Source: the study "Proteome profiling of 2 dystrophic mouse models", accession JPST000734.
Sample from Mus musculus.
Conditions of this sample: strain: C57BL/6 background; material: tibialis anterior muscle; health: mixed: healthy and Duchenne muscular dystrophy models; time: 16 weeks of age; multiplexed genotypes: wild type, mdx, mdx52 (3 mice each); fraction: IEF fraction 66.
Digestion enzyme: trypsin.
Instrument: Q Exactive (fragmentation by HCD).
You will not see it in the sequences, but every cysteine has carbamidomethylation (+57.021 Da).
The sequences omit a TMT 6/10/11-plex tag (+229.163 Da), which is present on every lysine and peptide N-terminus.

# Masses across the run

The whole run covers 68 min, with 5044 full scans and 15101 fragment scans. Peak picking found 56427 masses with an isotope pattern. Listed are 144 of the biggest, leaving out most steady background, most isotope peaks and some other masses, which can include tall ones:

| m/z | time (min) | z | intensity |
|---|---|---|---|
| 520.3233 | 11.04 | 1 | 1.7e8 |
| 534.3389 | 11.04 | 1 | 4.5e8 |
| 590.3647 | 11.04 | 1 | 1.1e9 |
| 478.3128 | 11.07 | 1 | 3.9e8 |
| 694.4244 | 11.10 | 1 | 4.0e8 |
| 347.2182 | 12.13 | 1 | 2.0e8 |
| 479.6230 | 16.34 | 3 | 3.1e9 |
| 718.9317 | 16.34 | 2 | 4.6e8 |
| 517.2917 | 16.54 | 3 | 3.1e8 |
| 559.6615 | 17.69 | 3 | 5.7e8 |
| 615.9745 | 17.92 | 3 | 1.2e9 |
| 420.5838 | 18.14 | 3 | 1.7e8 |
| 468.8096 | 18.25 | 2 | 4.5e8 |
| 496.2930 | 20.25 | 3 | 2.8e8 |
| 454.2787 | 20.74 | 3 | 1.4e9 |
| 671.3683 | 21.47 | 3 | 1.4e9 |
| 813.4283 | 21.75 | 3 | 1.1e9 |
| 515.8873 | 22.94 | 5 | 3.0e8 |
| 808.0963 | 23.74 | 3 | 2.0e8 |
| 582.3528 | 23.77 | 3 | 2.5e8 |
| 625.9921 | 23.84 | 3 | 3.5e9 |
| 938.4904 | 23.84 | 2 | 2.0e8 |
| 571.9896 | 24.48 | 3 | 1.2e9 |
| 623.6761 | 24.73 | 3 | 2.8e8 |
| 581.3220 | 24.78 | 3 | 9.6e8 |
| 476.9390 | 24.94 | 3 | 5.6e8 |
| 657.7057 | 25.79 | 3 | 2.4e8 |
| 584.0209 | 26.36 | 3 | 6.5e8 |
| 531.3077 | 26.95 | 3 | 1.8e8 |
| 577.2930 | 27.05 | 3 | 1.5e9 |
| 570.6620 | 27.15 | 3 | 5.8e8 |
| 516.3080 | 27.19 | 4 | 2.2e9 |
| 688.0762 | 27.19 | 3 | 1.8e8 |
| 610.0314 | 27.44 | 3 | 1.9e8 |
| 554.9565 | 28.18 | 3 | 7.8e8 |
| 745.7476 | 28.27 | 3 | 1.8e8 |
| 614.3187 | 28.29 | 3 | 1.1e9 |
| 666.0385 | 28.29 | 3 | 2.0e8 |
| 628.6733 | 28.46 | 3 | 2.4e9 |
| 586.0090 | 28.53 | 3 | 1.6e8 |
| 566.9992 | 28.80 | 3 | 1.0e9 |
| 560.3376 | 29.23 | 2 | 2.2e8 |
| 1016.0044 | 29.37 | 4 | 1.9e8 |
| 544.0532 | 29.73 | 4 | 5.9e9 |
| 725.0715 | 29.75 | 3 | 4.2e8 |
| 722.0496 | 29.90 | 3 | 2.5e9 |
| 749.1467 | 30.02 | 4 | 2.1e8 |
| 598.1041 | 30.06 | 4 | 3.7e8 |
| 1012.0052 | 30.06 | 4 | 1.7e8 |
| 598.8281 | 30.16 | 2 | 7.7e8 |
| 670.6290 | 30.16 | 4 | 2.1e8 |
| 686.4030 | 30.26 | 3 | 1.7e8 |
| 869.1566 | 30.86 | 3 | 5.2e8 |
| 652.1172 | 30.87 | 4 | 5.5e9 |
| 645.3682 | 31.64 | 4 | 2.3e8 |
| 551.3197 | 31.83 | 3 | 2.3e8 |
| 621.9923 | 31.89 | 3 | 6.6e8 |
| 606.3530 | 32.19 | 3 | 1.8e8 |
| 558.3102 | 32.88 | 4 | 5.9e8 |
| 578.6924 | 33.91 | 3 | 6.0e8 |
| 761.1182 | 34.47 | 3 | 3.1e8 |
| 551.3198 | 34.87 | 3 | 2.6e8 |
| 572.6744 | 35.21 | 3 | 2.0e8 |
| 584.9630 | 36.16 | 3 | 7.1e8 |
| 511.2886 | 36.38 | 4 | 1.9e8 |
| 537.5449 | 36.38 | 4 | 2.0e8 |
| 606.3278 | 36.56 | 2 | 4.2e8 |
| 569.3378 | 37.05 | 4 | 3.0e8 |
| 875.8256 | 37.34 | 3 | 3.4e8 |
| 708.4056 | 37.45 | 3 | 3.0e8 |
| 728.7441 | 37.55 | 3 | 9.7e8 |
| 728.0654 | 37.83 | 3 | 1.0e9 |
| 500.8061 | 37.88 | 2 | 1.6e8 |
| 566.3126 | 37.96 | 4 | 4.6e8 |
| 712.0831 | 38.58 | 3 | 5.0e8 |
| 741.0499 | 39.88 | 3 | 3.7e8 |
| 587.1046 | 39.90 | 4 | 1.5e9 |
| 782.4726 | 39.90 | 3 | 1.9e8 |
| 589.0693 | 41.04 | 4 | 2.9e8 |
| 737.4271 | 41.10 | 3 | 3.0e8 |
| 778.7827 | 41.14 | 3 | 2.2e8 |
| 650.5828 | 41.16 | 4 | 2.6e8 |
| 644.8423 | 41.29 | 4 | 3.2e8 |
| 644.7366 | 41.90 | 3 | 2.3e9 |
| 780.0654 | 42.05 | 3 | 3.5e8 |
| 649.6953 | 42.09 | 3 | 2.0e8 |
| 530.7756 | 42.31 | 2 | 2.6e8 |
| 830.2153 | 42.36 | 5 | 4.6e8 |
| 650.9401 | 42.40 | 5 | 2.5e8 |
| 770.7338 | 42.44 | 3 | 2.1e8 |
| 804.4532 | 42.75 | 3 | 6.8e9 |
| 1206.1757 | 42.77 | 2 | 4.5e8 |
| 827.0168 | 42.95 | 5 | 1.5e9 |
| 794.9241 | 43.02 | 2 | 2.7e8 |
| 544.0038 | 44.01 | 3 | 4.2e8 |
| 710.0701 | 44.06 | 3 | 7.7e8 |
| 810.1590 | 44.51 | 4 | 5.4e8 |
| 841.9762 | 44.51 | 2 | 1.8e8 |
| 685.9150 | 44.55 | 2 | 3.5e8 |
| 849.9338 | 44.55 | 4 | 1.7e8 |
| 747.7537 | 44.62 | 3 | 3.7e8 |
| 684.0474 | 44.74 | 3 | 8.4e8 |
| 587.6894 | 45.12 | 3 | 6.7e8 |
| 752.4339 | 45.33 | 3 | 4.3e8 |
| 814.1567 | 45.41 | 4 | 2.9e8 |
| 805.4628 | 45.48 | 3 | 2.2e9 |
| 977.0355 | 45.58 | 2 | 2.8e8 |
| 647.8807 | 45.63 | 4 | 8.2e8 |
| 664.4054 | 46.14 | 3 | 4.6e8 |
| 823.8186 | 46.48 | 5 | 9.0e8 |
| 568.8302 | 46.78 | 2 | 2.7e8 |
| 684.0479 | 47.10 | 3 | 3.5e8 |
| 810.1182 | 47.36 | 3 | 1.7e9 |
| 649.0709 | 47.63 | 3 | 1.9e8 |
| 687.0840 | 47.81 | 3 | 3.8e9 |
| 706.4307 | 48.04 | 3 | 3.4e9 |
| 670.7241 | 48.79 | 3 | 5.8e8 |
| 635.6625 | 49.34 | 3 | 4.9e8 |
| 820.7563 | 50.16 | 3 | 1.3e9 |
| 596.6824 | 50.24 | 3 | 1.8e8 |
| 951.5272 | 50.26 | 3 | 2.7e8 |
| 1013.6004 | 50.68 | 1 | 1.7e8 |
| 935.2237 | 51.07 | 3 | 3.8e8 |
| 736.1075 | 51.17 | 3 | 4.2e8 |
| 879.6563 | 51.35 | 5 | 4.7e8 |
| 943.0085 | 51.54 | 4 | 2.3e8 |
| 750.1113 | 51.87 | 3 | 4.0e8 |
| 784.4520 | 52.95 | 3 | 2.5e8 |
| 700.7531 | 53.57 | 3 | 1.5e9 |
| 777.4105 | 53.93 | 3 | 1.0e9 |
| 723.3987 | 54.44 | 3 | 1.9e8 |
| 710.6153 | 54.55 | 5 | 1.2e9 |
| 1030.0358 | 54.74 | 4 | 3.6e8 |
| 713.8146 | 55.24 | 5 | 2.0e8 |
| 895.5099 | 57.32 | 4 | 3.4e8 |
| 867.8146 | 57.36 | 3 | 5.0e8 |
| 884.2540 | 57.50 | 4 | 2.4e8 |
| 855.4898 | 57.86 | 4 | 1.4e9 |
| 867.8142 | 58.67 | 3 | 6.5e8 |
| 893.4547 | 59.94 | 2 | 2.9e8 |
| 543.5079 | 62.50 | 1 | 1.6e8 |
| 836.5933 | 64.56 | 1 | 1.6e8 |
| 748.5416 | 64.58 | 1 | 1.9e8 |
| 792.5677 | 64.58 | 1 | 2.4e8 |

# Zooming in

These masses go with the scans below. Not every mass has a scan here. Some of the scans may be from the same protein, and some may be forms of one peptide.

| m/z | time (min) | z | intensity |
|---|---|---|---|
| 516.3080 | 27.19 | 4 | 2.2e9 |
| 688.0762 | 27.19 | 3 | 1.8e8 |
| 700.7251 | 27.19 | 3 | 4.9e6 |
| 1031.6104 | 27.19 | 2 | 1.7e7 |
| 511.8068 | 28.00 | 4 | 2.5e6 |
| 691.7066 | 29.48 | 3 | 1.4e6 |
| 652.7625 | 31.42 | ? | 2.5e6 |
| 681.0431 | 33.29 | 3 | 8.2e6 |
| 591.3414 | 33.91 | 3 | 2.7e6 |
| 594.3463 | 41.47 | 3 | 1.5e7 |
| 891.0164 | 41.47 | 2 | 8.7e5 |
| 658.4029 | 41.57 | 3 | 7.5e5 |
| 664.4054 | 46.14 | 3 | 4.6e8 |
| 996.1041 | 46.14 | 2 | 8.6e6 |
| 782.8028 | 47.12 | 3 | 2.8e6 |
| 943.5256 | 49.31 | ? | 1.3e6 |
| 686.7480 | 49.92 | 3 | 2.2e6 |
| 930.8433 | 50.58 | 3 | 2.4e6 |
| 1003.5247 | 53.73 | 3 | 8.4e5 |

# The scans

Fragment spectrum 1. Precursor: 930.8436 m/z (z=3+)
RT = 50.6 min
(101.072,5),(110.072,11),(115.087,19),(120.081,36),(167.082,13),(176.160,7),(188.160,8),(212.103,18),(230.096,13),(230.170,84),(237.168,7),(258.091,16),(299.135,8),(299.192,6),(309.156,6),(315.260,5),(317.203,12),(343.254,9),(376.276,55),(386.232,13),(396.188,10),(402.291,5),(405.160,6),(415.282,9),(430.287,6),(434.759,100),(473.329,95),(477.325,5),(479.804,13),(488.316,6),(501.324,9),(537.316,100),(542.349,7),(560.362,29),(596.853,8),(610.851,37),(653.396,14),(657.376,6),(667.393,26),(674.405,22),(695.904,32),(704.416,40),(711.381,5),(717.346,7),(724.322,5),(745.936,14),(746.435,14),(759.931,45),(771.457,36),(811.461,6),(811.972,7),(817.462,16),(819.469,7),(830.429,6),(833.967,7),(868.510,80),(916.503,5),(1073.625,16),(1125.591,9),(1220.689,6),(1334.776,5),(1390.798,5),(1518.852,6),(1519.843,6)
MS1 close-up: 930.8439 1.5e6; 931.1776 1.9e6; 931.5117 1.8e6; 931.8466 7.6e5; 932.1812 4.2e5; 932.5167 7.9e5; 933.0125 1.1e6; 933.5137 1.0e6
ID: IKEEDFLGQFPCPPNSPK [firm, 99%]
Protein: tRNA pseudouridine synthase Pus10 (Pus10, Q9D3U0)
Labelled peaks: y1 376.276 | y2 473.329 | y2++ 237.168 | y3 560.362 | y4 674.405 | y5 771.457 | y5++ 386.232 | y6 868.510 | y6++ 434.759 | y8 1125.591 | b1 343.254 | b3++ 415.282 | b4++ 479.804 | b5 1073.625 | b5++ 537.316 | b6 1220.689 | b6++ 610.851 | b7++ 667.393 | b8 1390.798 | b8++ 695.904 | b9 1518.852 | b9++ 759.931 | y3-H2O 542.349 | y4-NH3 657.376 | a1 315.260 | internal-PN 212.103 | internal-PC-CO 230.096 | internal-PC 258.091 | internal-PNS 299.135 | internal-PPN 309.156 | internal-PPNS 396.188 | internal-FPC 405.160 | imm Q 101.072 | imm F 120.081 | cleaved tag 230.170 | b9 isotope 1519.843

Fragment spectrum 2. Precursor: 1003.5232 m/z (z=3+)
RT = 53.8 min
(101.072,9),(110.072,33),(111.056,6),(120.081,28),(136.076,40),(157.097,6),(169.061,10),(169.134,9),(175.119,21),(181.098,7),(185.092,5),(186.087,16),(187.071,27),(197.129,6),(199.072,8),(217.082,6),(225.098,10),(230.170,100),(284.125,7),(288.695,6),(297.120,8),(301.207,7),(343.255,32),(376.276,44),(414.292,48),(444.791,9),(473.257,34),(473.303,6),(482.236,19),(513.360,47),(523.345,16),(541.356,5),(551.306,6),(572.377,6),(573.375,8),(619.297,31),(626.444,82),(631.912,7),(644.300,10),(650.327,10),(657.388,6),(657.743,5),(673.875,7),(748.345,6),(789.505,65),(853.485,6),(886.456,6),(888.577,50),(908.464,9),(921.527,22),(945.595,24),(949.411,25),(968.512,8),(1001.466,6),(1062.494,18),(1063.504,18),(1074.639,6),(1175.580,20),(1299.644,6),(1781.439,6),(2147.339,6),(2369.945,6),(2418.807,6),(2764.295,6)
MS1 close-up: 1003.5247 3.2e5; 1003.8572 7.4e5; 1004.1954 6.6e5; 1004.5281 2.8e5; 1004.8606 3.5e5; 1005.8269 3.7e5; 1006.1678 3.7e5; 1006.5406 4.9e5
ID: IAVLYVGEGQSSSELAILSNEHGSYR [firm, 99%]
Protein: Tuberin (Tsc2, Q61037)
Labelled peaks: y1 175.119 | y4 482.236 | y5 619.297 | y8 949.411 | y9 1062.494 | y10 1175.580 | b1 343.255 | b2 414.292 | b3 513.360 | b4 626.444 | b5 789.505 | b6 888.577 | b7 945.595 | b8 1074.639 | internal-VG 157.097 | internal-GE-H2O 169.061 | internal-GQ 186.087 | internal-GE 187.071 | internal-SE-H2O 199.072 | internal-SE 217.082 | imm Q 101.072 | imm H 110.072 | imm Y 136.076 | cleaved tag 230.170 | y9 isotope 1063.504

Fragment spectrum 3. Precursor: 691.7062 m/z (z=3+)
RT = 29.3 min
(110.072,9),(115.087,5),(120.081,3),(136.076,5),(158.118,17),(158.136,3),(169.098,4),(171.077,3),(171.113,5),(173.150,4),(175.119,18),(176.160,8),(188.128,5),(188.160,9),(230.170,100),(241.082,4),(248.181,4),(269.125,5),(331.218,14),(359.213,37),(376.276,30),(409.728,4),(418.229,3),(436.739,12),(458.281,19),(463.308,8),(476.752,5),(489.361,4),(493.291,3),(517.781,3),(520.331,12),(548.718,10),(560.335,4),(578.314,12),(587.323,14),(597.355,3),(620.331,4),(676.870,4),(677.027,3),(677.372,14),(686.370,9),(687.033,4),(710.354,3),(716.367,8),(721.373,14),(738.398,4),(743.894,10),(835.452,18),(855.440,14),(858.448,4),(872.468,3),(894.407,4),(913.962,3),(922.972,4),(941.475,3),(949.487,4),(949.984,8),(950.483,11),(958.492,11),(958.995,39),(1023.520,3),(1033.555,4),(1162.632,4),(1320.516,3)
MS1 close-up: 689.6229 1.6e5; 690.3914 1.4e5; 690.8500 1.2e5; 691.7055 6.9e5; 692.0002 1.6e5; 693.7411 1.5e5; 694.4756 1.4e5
ID: EVEERPAPTPW[Dioxidation]GSK [good, 90%]
Protein: Actin-related protein 2/3 complex subunit 1B (Arpc1b, Q9WV32)
Labelled peaks: y1 376.276 | y2 463.308 | y3 520.331 | y4 738.398 | y5 835.452 | y5++ 418.229 | y7 1033.555 | y11++ 743.894 | b1 359.213 | b2 458.281 | b3 587.323 | b4 716.367 | b5 872.468 | b5++ 436.739 | y4-NH3 721.373 | b5-NH3 855.440 | b6-NH3++ 476.752 | a1 331.218 | cleaved tag 230.170

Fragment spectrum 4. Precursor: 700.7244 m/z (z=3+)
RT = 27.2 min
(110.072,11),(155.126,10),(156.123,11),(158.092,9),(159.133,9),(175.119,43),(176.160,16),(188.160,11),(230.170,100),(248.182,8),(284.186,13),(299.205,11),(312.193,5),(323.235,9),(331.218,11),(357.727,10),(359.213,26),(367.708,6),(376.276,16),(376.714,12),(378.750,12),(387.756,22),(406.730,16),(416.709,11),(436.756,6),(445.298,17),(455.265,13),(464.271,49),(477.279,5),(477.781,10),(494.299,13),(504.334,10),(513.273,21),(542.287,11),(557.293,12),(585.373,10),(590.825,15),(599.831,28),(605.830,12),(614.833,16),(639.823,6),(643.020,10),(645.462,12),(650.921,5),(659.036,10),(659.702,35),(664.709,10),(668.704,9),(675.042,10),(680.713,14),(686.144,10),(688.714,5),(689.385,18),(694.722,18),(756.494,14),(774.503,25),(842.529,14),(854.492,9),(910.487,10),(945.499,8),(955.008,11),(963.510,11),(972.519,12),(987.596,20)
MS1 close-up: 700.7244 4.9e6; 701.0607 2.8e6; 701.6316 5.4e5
ID: EVGKDVSDEKLR with a calcium ion in place of two protons (+37.947 Da); the site is not settled [tentative, 40%]
Protein: Citrate synthase, mitochondrial (Cs, Q9CZU6), if the peptide is right
Labelled peaks: y1 175.119 | y3 645.462 | y3++ 323.235 | y4 774.503 | y4++ 387.756 | y7++ 557.293 | b1 359.213 | b5 987.596 | b5++ 494.299 | y1-NH3 158.092 | y4-H2O 756.494 | y4-H2O++ 378.750 | b11-NH3++ 955.008 | a1 331.218 | parent-H2O+++ 694.722 | cleaved tag 230.170

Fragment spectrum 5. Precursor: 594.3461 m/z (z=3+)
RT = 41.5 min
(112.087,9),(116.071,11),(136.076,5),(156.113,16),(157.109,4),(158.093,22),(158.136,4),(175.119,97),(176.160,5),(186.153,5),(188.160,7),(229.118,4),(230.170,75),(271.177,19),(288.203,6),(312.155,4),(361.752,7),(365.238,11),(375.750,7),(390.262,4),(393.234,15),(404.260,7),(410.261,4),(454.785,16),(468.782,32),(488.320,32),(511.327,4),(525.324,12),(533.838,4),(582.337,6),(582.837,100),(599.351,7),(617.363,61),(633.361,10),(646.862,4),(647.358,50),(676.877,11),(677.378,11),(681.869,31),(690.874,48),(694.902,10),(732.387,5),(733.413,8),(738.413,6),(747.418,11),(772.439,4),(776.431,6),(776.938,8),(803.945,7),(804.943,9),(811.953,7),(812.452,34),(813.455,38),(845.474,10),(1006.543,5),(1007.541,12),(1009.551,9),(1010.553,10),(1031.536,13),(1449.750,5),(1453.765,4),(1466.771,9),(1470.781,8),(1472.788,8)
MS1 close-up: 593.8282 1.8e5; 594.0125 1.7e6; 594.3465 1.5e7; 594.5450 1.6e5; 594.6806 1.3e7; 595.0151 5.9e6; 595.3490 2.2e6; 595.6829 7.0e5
ID: YKGELDESLLR [firm, 99%]
Protein: Myomesin-1 (Myom1, Q62234)
Labelled peaks: y1 175.119 | y2 288.203 | y4 488.320 | y5 617.363 | y6 732.387 | y7 845.474 | y9 1031.536 | y10++ 694.902 | b1 393.234 | b2++ 375.750 | b3++ 404.260 | b4++ 468.782 | b5++ 525.324 | b6++ 582.837 | b7++ 647.358 | b8++ 690.874 | b9++ 747.418 | y1-H2O 157.109 | y1-NH3 158.093 | y2-NH3 271.177 | y5-H2O 599.351 | b8-H2O++ 681.869 | b9-H2O++ 738.413 | a1 365.238 | internal-LD 229.118 | imm R-NH3 112.087 | imm Y 136.076 | cleaved tag 230.170

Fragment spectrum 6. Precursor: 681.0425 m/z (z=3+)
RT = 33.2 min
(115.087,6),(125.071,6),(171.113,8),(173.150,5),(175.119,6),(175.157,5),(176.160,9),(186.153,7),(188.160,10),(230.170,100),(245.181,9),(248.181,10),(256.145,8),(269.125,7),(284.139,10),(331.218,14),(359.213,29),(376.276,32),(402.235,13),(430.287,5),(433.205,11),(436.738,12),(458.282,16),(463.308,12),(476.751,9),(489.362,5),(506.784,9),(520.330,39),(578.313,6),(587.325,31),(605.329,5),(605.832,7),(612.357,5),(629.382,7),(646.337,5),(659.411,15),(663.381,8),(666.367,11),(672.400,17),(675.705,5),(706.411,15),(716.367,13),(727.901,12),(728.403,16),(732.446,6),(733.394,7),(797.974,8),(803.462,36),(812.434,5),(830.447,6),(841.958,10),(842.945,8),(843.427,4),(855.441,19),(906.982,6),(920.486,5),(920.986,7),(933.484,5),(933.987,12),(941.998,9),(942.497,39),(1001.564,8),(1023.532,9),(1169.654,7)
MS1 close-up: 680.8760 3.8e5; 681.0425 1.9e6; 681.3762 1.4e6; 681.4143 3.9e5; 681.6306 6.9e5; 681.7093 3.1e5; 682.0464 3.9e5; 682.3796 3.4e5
Relative to scan 3, this peptide measures about 31.99 Da lighter. Recurring here: that scan's b1, b2, b3, b4, b5++, y1, y2 and y3. Shifted by that mass, divided by the ion's charge: scan 3's y4 to 706.411, y5 to 803.462, y5++ to 402.235, y7 to 1001.564, y11++ to 727.901.
ID: EVEERPAPTPWGSK [firm, 99%]
Protein: Actin-related protein 2/3 complex subunit 1B (Arpc1b, Q9WV32)
Labelled peaks: y1 376.276 | y2 463.308 | y3 520.330 | y4 706.411 | y5 803.462 | y5++ 402.235 | y7 1001.564 | y9 1169.654 | y10++ 663.381 | y11++ 727.901 | y13++ 841.958 | b1 359.213 | b2 458.282 | b3 587.325 | b4 716.367 | b5++ 436.738 | b5-NH3 855.441 | b6-NH3++ 476.751 | b7-NH3 1023.532 | a1 331.218 | a2 430.287 | internal-PW-CO 256.145 | internal-PW 284.139 | cleaved tag 230.170 | y11++ isotope 728.403

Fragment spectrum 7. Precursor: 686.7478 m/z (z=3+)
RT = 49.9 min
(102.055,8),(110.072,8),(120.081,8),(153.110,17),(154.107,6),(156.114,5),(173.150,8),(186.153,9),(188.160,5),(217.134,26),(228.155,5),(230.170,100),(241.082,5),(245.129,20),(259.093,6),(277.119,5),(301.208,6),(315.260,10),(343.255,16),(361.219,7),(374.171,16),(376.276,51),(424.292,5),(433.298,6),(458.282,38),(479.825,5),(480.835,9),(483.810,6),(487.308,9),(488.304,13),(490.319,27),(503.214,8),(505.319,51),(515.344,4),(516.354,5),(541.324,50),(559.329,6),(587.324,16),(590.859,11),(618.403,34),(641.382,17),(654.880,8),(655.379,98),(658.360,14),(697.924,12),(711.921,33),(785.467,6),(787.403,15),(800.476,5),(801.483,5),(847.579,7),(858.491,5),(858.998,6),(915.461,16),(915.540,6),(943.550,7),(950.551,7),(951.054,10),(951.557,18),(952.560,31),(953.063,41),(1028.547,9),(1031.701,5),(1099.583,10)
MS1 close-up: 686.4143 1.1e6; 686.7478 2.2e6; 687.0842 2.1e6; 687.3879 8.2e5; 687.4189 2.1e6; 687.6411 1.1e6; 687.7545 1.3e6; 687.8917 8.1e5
ID: unidentified

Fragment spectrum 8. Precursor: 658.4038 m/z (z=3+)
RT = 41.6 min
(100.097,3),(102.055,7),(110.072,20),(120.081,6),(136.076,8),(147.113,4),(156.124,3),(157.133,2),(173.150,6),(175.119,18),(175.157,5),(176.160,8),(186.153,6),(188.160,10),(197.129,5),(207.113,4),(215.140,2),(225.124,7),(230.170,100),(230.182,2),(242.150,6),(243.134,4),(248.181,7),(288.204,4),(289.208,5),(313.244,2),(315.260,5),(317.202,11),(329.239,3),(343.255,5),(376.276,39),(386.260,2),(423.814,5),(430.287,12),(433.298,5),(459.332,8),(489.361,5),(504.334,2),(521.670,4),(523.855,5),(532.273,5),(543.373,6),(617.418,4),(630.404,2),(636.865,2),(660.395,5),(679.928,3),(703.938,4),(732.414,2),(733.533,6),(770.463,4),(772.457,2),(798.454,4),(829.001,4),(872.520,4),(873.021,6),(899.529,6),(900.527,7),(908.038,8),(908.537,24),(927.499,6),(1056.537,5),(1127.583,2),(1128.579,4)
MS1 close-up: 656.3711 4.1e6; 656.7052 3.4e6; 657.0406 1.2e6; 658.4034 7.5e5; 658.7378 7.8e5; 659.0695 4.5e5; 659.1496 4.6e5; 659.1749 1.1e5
ID: SLLD[Dehydrated]ASEEAIKK [tentative, 60%]; SLLDAS[Dehydrated]EEAIKK [speculative, 25%]; SLLDASE[Dehydrated]EAIKK [speculative, 5%]
Protein: Vinculin (Vcl, Q64727)
Labelled peaks, taking the likeliest candidate: y1 376.276 | y2 733.533 | y3++ 423.814 | y4++ 459.332 | y5++ 523.855 | y10++ 772.457 | y11++ 829.001 | b1 317.202 | b2 430.287 | b3 543.373 | b6 798.454 | b7 927.499 | b8 1056.537 | b9 1127.583 | a1 289.208 | a6 770.463 | imm E 102.055 | cleaved tag 230.170

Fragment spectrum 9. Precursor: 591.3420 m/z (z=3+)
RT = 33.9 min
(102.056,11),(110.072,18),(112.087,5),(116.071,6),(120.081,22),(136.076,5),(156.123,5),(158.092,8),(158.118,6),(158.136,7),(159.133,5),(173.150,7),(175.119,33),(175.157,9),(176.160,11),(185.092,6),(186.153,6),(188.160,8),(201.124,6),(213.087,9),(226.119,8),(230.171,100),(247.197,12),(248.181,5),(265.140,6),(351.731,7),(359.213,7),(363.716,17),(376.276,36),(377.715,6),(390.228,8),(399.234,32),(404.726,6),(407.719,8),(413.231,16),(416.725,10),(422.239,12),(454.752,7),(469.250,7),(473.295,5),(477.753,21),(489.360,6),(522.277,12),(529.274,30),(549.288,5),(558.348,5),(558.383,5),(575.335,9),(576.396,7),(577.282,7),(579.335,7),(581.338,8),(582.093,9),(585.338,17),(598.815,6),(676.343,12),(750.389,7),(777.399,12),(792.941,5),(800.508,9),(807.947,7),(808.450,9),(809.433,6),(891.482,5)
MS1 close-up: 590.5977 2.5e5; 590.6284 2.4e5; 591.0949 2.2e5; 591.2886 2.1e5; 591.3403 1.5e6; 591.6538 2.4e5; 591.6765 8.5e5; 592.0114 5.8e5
ID: EKAEELSLK with a calcium ion in place of two protons (+37.947 Da); the site is not settled [good, 90%]
Protein: Myomesin-1 (Myom1, Q62234)
Labelled peaks: y1 376.276 | y2 489.360 | y3 576.396 | b2++ 377.715 | b3++ 413.231 | b4++ 477.753 | b6++ 598.815 | y3-H2O 558.383 | y5-H2O 800.508 | parent-H2O+++ 585.338 | imm E 102.056 | cleaved tag 230.171

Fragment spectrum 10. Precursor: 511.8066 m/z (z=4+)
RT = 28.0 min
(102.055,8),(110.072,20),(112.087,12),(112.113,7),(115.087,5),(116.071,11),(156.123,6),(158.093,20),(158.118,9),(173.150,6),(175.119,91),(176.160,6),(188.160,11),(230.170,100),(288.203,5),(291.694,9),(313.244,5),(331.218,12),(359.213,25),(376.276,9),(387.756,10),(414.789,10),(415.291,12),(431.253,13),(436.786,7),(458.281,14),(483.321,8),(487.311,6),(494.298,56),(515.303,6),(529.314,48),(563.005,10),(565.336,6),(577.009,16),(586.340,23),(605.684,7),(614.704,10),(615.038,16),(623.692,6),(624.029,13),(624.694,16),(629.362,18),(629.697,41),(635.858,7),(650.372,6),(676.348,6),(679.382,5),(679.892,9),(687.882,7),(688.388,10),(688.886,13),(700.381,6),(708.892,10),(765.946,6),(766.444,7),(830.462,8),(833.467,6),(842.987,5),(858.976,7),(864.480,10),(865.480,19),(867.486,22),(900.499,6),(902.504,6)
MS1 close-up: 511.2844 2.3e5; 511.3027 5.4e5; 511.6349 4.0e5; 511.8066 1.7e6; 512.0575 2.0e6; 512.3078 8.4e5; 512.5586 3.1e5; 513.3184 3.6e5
ID: EVGKDVSD[Dehydrated]EKLR [fair, 65%]; EVGKDVS[Dehydrated]DEKLR [speculative, 25%]
Protein: Citrate synthase, mitochondrial (Cs, Q9CZU6)
Labelled peaks, taking the likeliest candidate: y1 175.119 | y2 288.203 | y4++ 387.756 | y7++ 529.314 | b1 359.213 | b2 458.281 | b3 515.303 | b4++ 436.786 | b5++ 494.298 | b8++ 635.858 | b9++ 700.381 | b10+++ 586.340 | y1-NH3 158.093 | a1 331.218 | a3 487.311 | imm E 102.055 | imm R-NH3 112.087 | cleaved tag 230.170

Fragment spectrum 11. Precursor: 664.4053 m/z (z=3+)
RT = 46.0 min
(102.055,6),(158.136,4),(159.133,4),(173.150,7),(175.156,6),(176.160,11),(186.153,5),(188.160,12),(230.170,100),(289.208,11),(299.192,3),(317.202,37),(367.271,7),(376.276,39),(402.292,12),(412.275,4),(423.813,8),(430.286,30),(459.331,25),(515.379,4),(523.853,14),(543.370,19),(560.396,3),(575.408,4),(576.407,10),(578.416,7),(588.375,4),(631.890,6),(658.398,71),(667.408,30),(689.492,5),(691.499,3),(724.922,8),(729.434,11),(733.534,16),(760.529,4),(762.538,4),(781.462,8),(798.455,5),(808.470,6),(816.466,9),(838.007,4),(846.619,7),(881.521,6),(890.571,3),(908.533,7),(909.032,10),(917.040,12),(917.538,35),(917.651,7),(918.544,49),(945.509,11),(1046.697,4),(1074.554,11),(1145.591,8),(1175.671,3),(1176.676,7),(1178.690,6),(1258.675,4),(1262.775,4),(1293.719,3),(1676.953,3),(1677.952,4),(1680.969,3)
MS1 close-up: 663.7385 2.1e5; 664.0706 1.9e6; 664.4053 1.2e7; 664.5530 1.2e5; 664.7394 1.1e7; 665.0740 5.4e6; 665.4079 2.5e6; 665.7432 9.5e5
ID: SLLDASEEAIKK [firm, 99%]
Protein: Vinculin (Vcl, Q64727)
Labelled peaks: y1 376.276 | y2 733.534 | y2++ 367.271 | y3 846.619 | y3++ 423.813 | y4 917.651 | y4++ 459.331 | y5 1046.697 | y5++ 523.853 | y6++ 588.375 | y7 1262.775 | y7++ 631.890 | y8++ 667.408 | y9++ 724.922 | y10++ 781.462 | y11++ 838.007 | b1 317.202 | b2 430.286 | b3 543.370 | b4 658.398 | b5 729.434 | b6 816.466 | b7 945.509 | b8 1074.554 | b9 1145.591 | b10 1258.675 | b11++ 808.470 | b2-H2O 412.275 | b6-H2O 798.455 | a1 289.208 | a2 402.292 | a3 515.379 | imm E 102.055 | cleaved tag 230.170

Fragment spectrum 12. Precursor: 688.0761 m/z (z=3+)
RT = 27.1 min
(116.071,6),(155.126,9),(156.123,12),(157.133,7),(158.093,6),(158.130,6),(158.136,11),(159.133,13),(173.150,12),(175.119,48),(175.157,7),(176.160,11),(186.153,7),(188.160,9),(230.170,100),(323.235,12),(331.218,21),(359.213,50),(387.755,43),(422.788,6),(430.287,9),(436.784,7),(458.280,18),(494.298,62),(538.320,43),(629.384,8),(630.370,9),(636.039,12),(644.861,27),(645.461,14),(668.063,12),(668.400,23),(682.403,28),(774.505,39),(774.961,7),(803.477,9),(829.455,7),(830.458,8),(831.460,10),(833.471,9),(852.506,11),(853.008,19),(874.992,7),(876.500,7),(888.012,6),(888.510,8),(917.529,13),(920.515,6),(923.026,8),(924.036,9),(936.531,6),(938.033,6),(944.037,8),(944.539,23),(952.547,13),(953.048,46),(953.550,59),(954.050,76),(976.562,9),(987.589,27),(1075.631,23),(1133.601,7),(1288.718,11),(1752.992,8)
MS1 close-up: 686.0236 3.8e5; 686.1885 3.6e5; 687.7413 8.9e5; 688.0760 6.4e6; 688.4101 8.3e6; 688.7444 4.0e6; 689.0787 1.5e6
ID: EVGKDVSDEKLR [firm, 99%]
Protein: Citrate synthase, mitochondrial (Cs, Q9CZU6)
Labelled peaks: y1 175.119 | y3 645.461 | y3++ 323.235 | y4 774.505 | y4++ 387.755 | y6 976.562 | y7 1075.631 | y7++ 538.320 | y11++ 852.506 | b1 359.213 | b2 458.280 | b4++ 436.784 | b5 987.589 | b5++ 494.298 | b8 1288.718 | b8++ 644.861 | b10++ 888.012 | y1-NH3 158.093 | a1 331.218 | a2 430.287 | parent-NH3+++ 682.403 | internal-VGKD 629.384 | cleaved tag 230.170 | y11++ isotope 853.008 | b10++ isotope 888.510

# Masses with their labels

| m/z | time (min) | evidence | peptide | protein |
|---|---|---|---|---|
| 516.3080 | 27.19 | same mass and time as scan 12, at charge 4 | EVGKDVSDEKLR | Cs |
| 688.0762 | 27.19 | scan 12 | EVGKDVSDEKLR | Cs |
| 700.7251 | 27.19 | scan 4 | EVGKDVSDEKLR and a calcium ion in place of two protons (+37.947 Da), position not fixed by the fragments (only a guess) | Cs, if the peptide is right |
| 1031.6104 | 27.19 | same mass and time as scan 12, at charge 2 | EVGKDVSDEKLR | Cs |
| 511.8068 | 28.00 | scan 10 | EVGKDVSD[Dehydrated]EKLR (site uncertain) | Cs |
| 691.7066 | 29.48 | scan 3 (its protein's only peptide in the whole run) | EVEERPAPTPW[Dioxidation]GSK | Arpc1b (rests on one peptide) |
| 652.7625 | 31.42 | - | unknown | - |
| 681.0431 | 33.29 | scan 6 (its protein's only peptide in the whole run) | EVEERPAPTPWGSK | Arpc1b (rests on one peptide) |
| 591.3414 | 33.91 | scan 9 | EKAEELSLK plus a calcium ion in place of two protons (+37.947 Da), site not determined | Myom1 |
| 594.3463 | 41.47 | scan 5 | YKGELDESLLR | Myom1 |
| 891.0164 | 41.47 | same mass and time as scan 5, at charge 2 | YKGELDESLLR | Myom1 |
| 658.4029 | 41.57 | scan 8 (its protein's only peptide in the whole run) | SLLD[Dehydrated]ASEEAIKK (site uncertain) | Vcl (rests on one peptide) |
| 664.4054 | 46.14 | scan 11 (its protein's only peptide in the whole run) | SLLDASEEAIKK | Vcl (rests on one peptide) |
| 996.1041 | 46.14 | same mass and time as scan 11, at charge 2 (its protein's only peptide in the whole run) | SLLDASEEAIKK | Vcl (rests on one peptide) |
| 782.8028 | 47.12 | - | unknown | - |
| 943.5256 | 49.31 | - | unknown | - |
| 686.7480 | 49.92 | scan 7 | unknown | - |
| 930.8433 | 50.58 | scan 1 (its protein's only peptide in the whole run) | IKEEDFLGQFPCPPNSPK | Pus10 (rests on one peptide) |
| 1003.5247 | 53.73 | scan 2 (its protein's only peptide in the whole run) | IAVLYVGEGQSSSELAILSNEHGSYR | Tsc2 (rests on one peptide) |

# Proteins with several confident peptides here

- Scans 5 and 9: 2 peptides of Myomesin-1 (Myom1, Q62234). These scans cover residues 228-236 and 353-363 of its 1667 residues.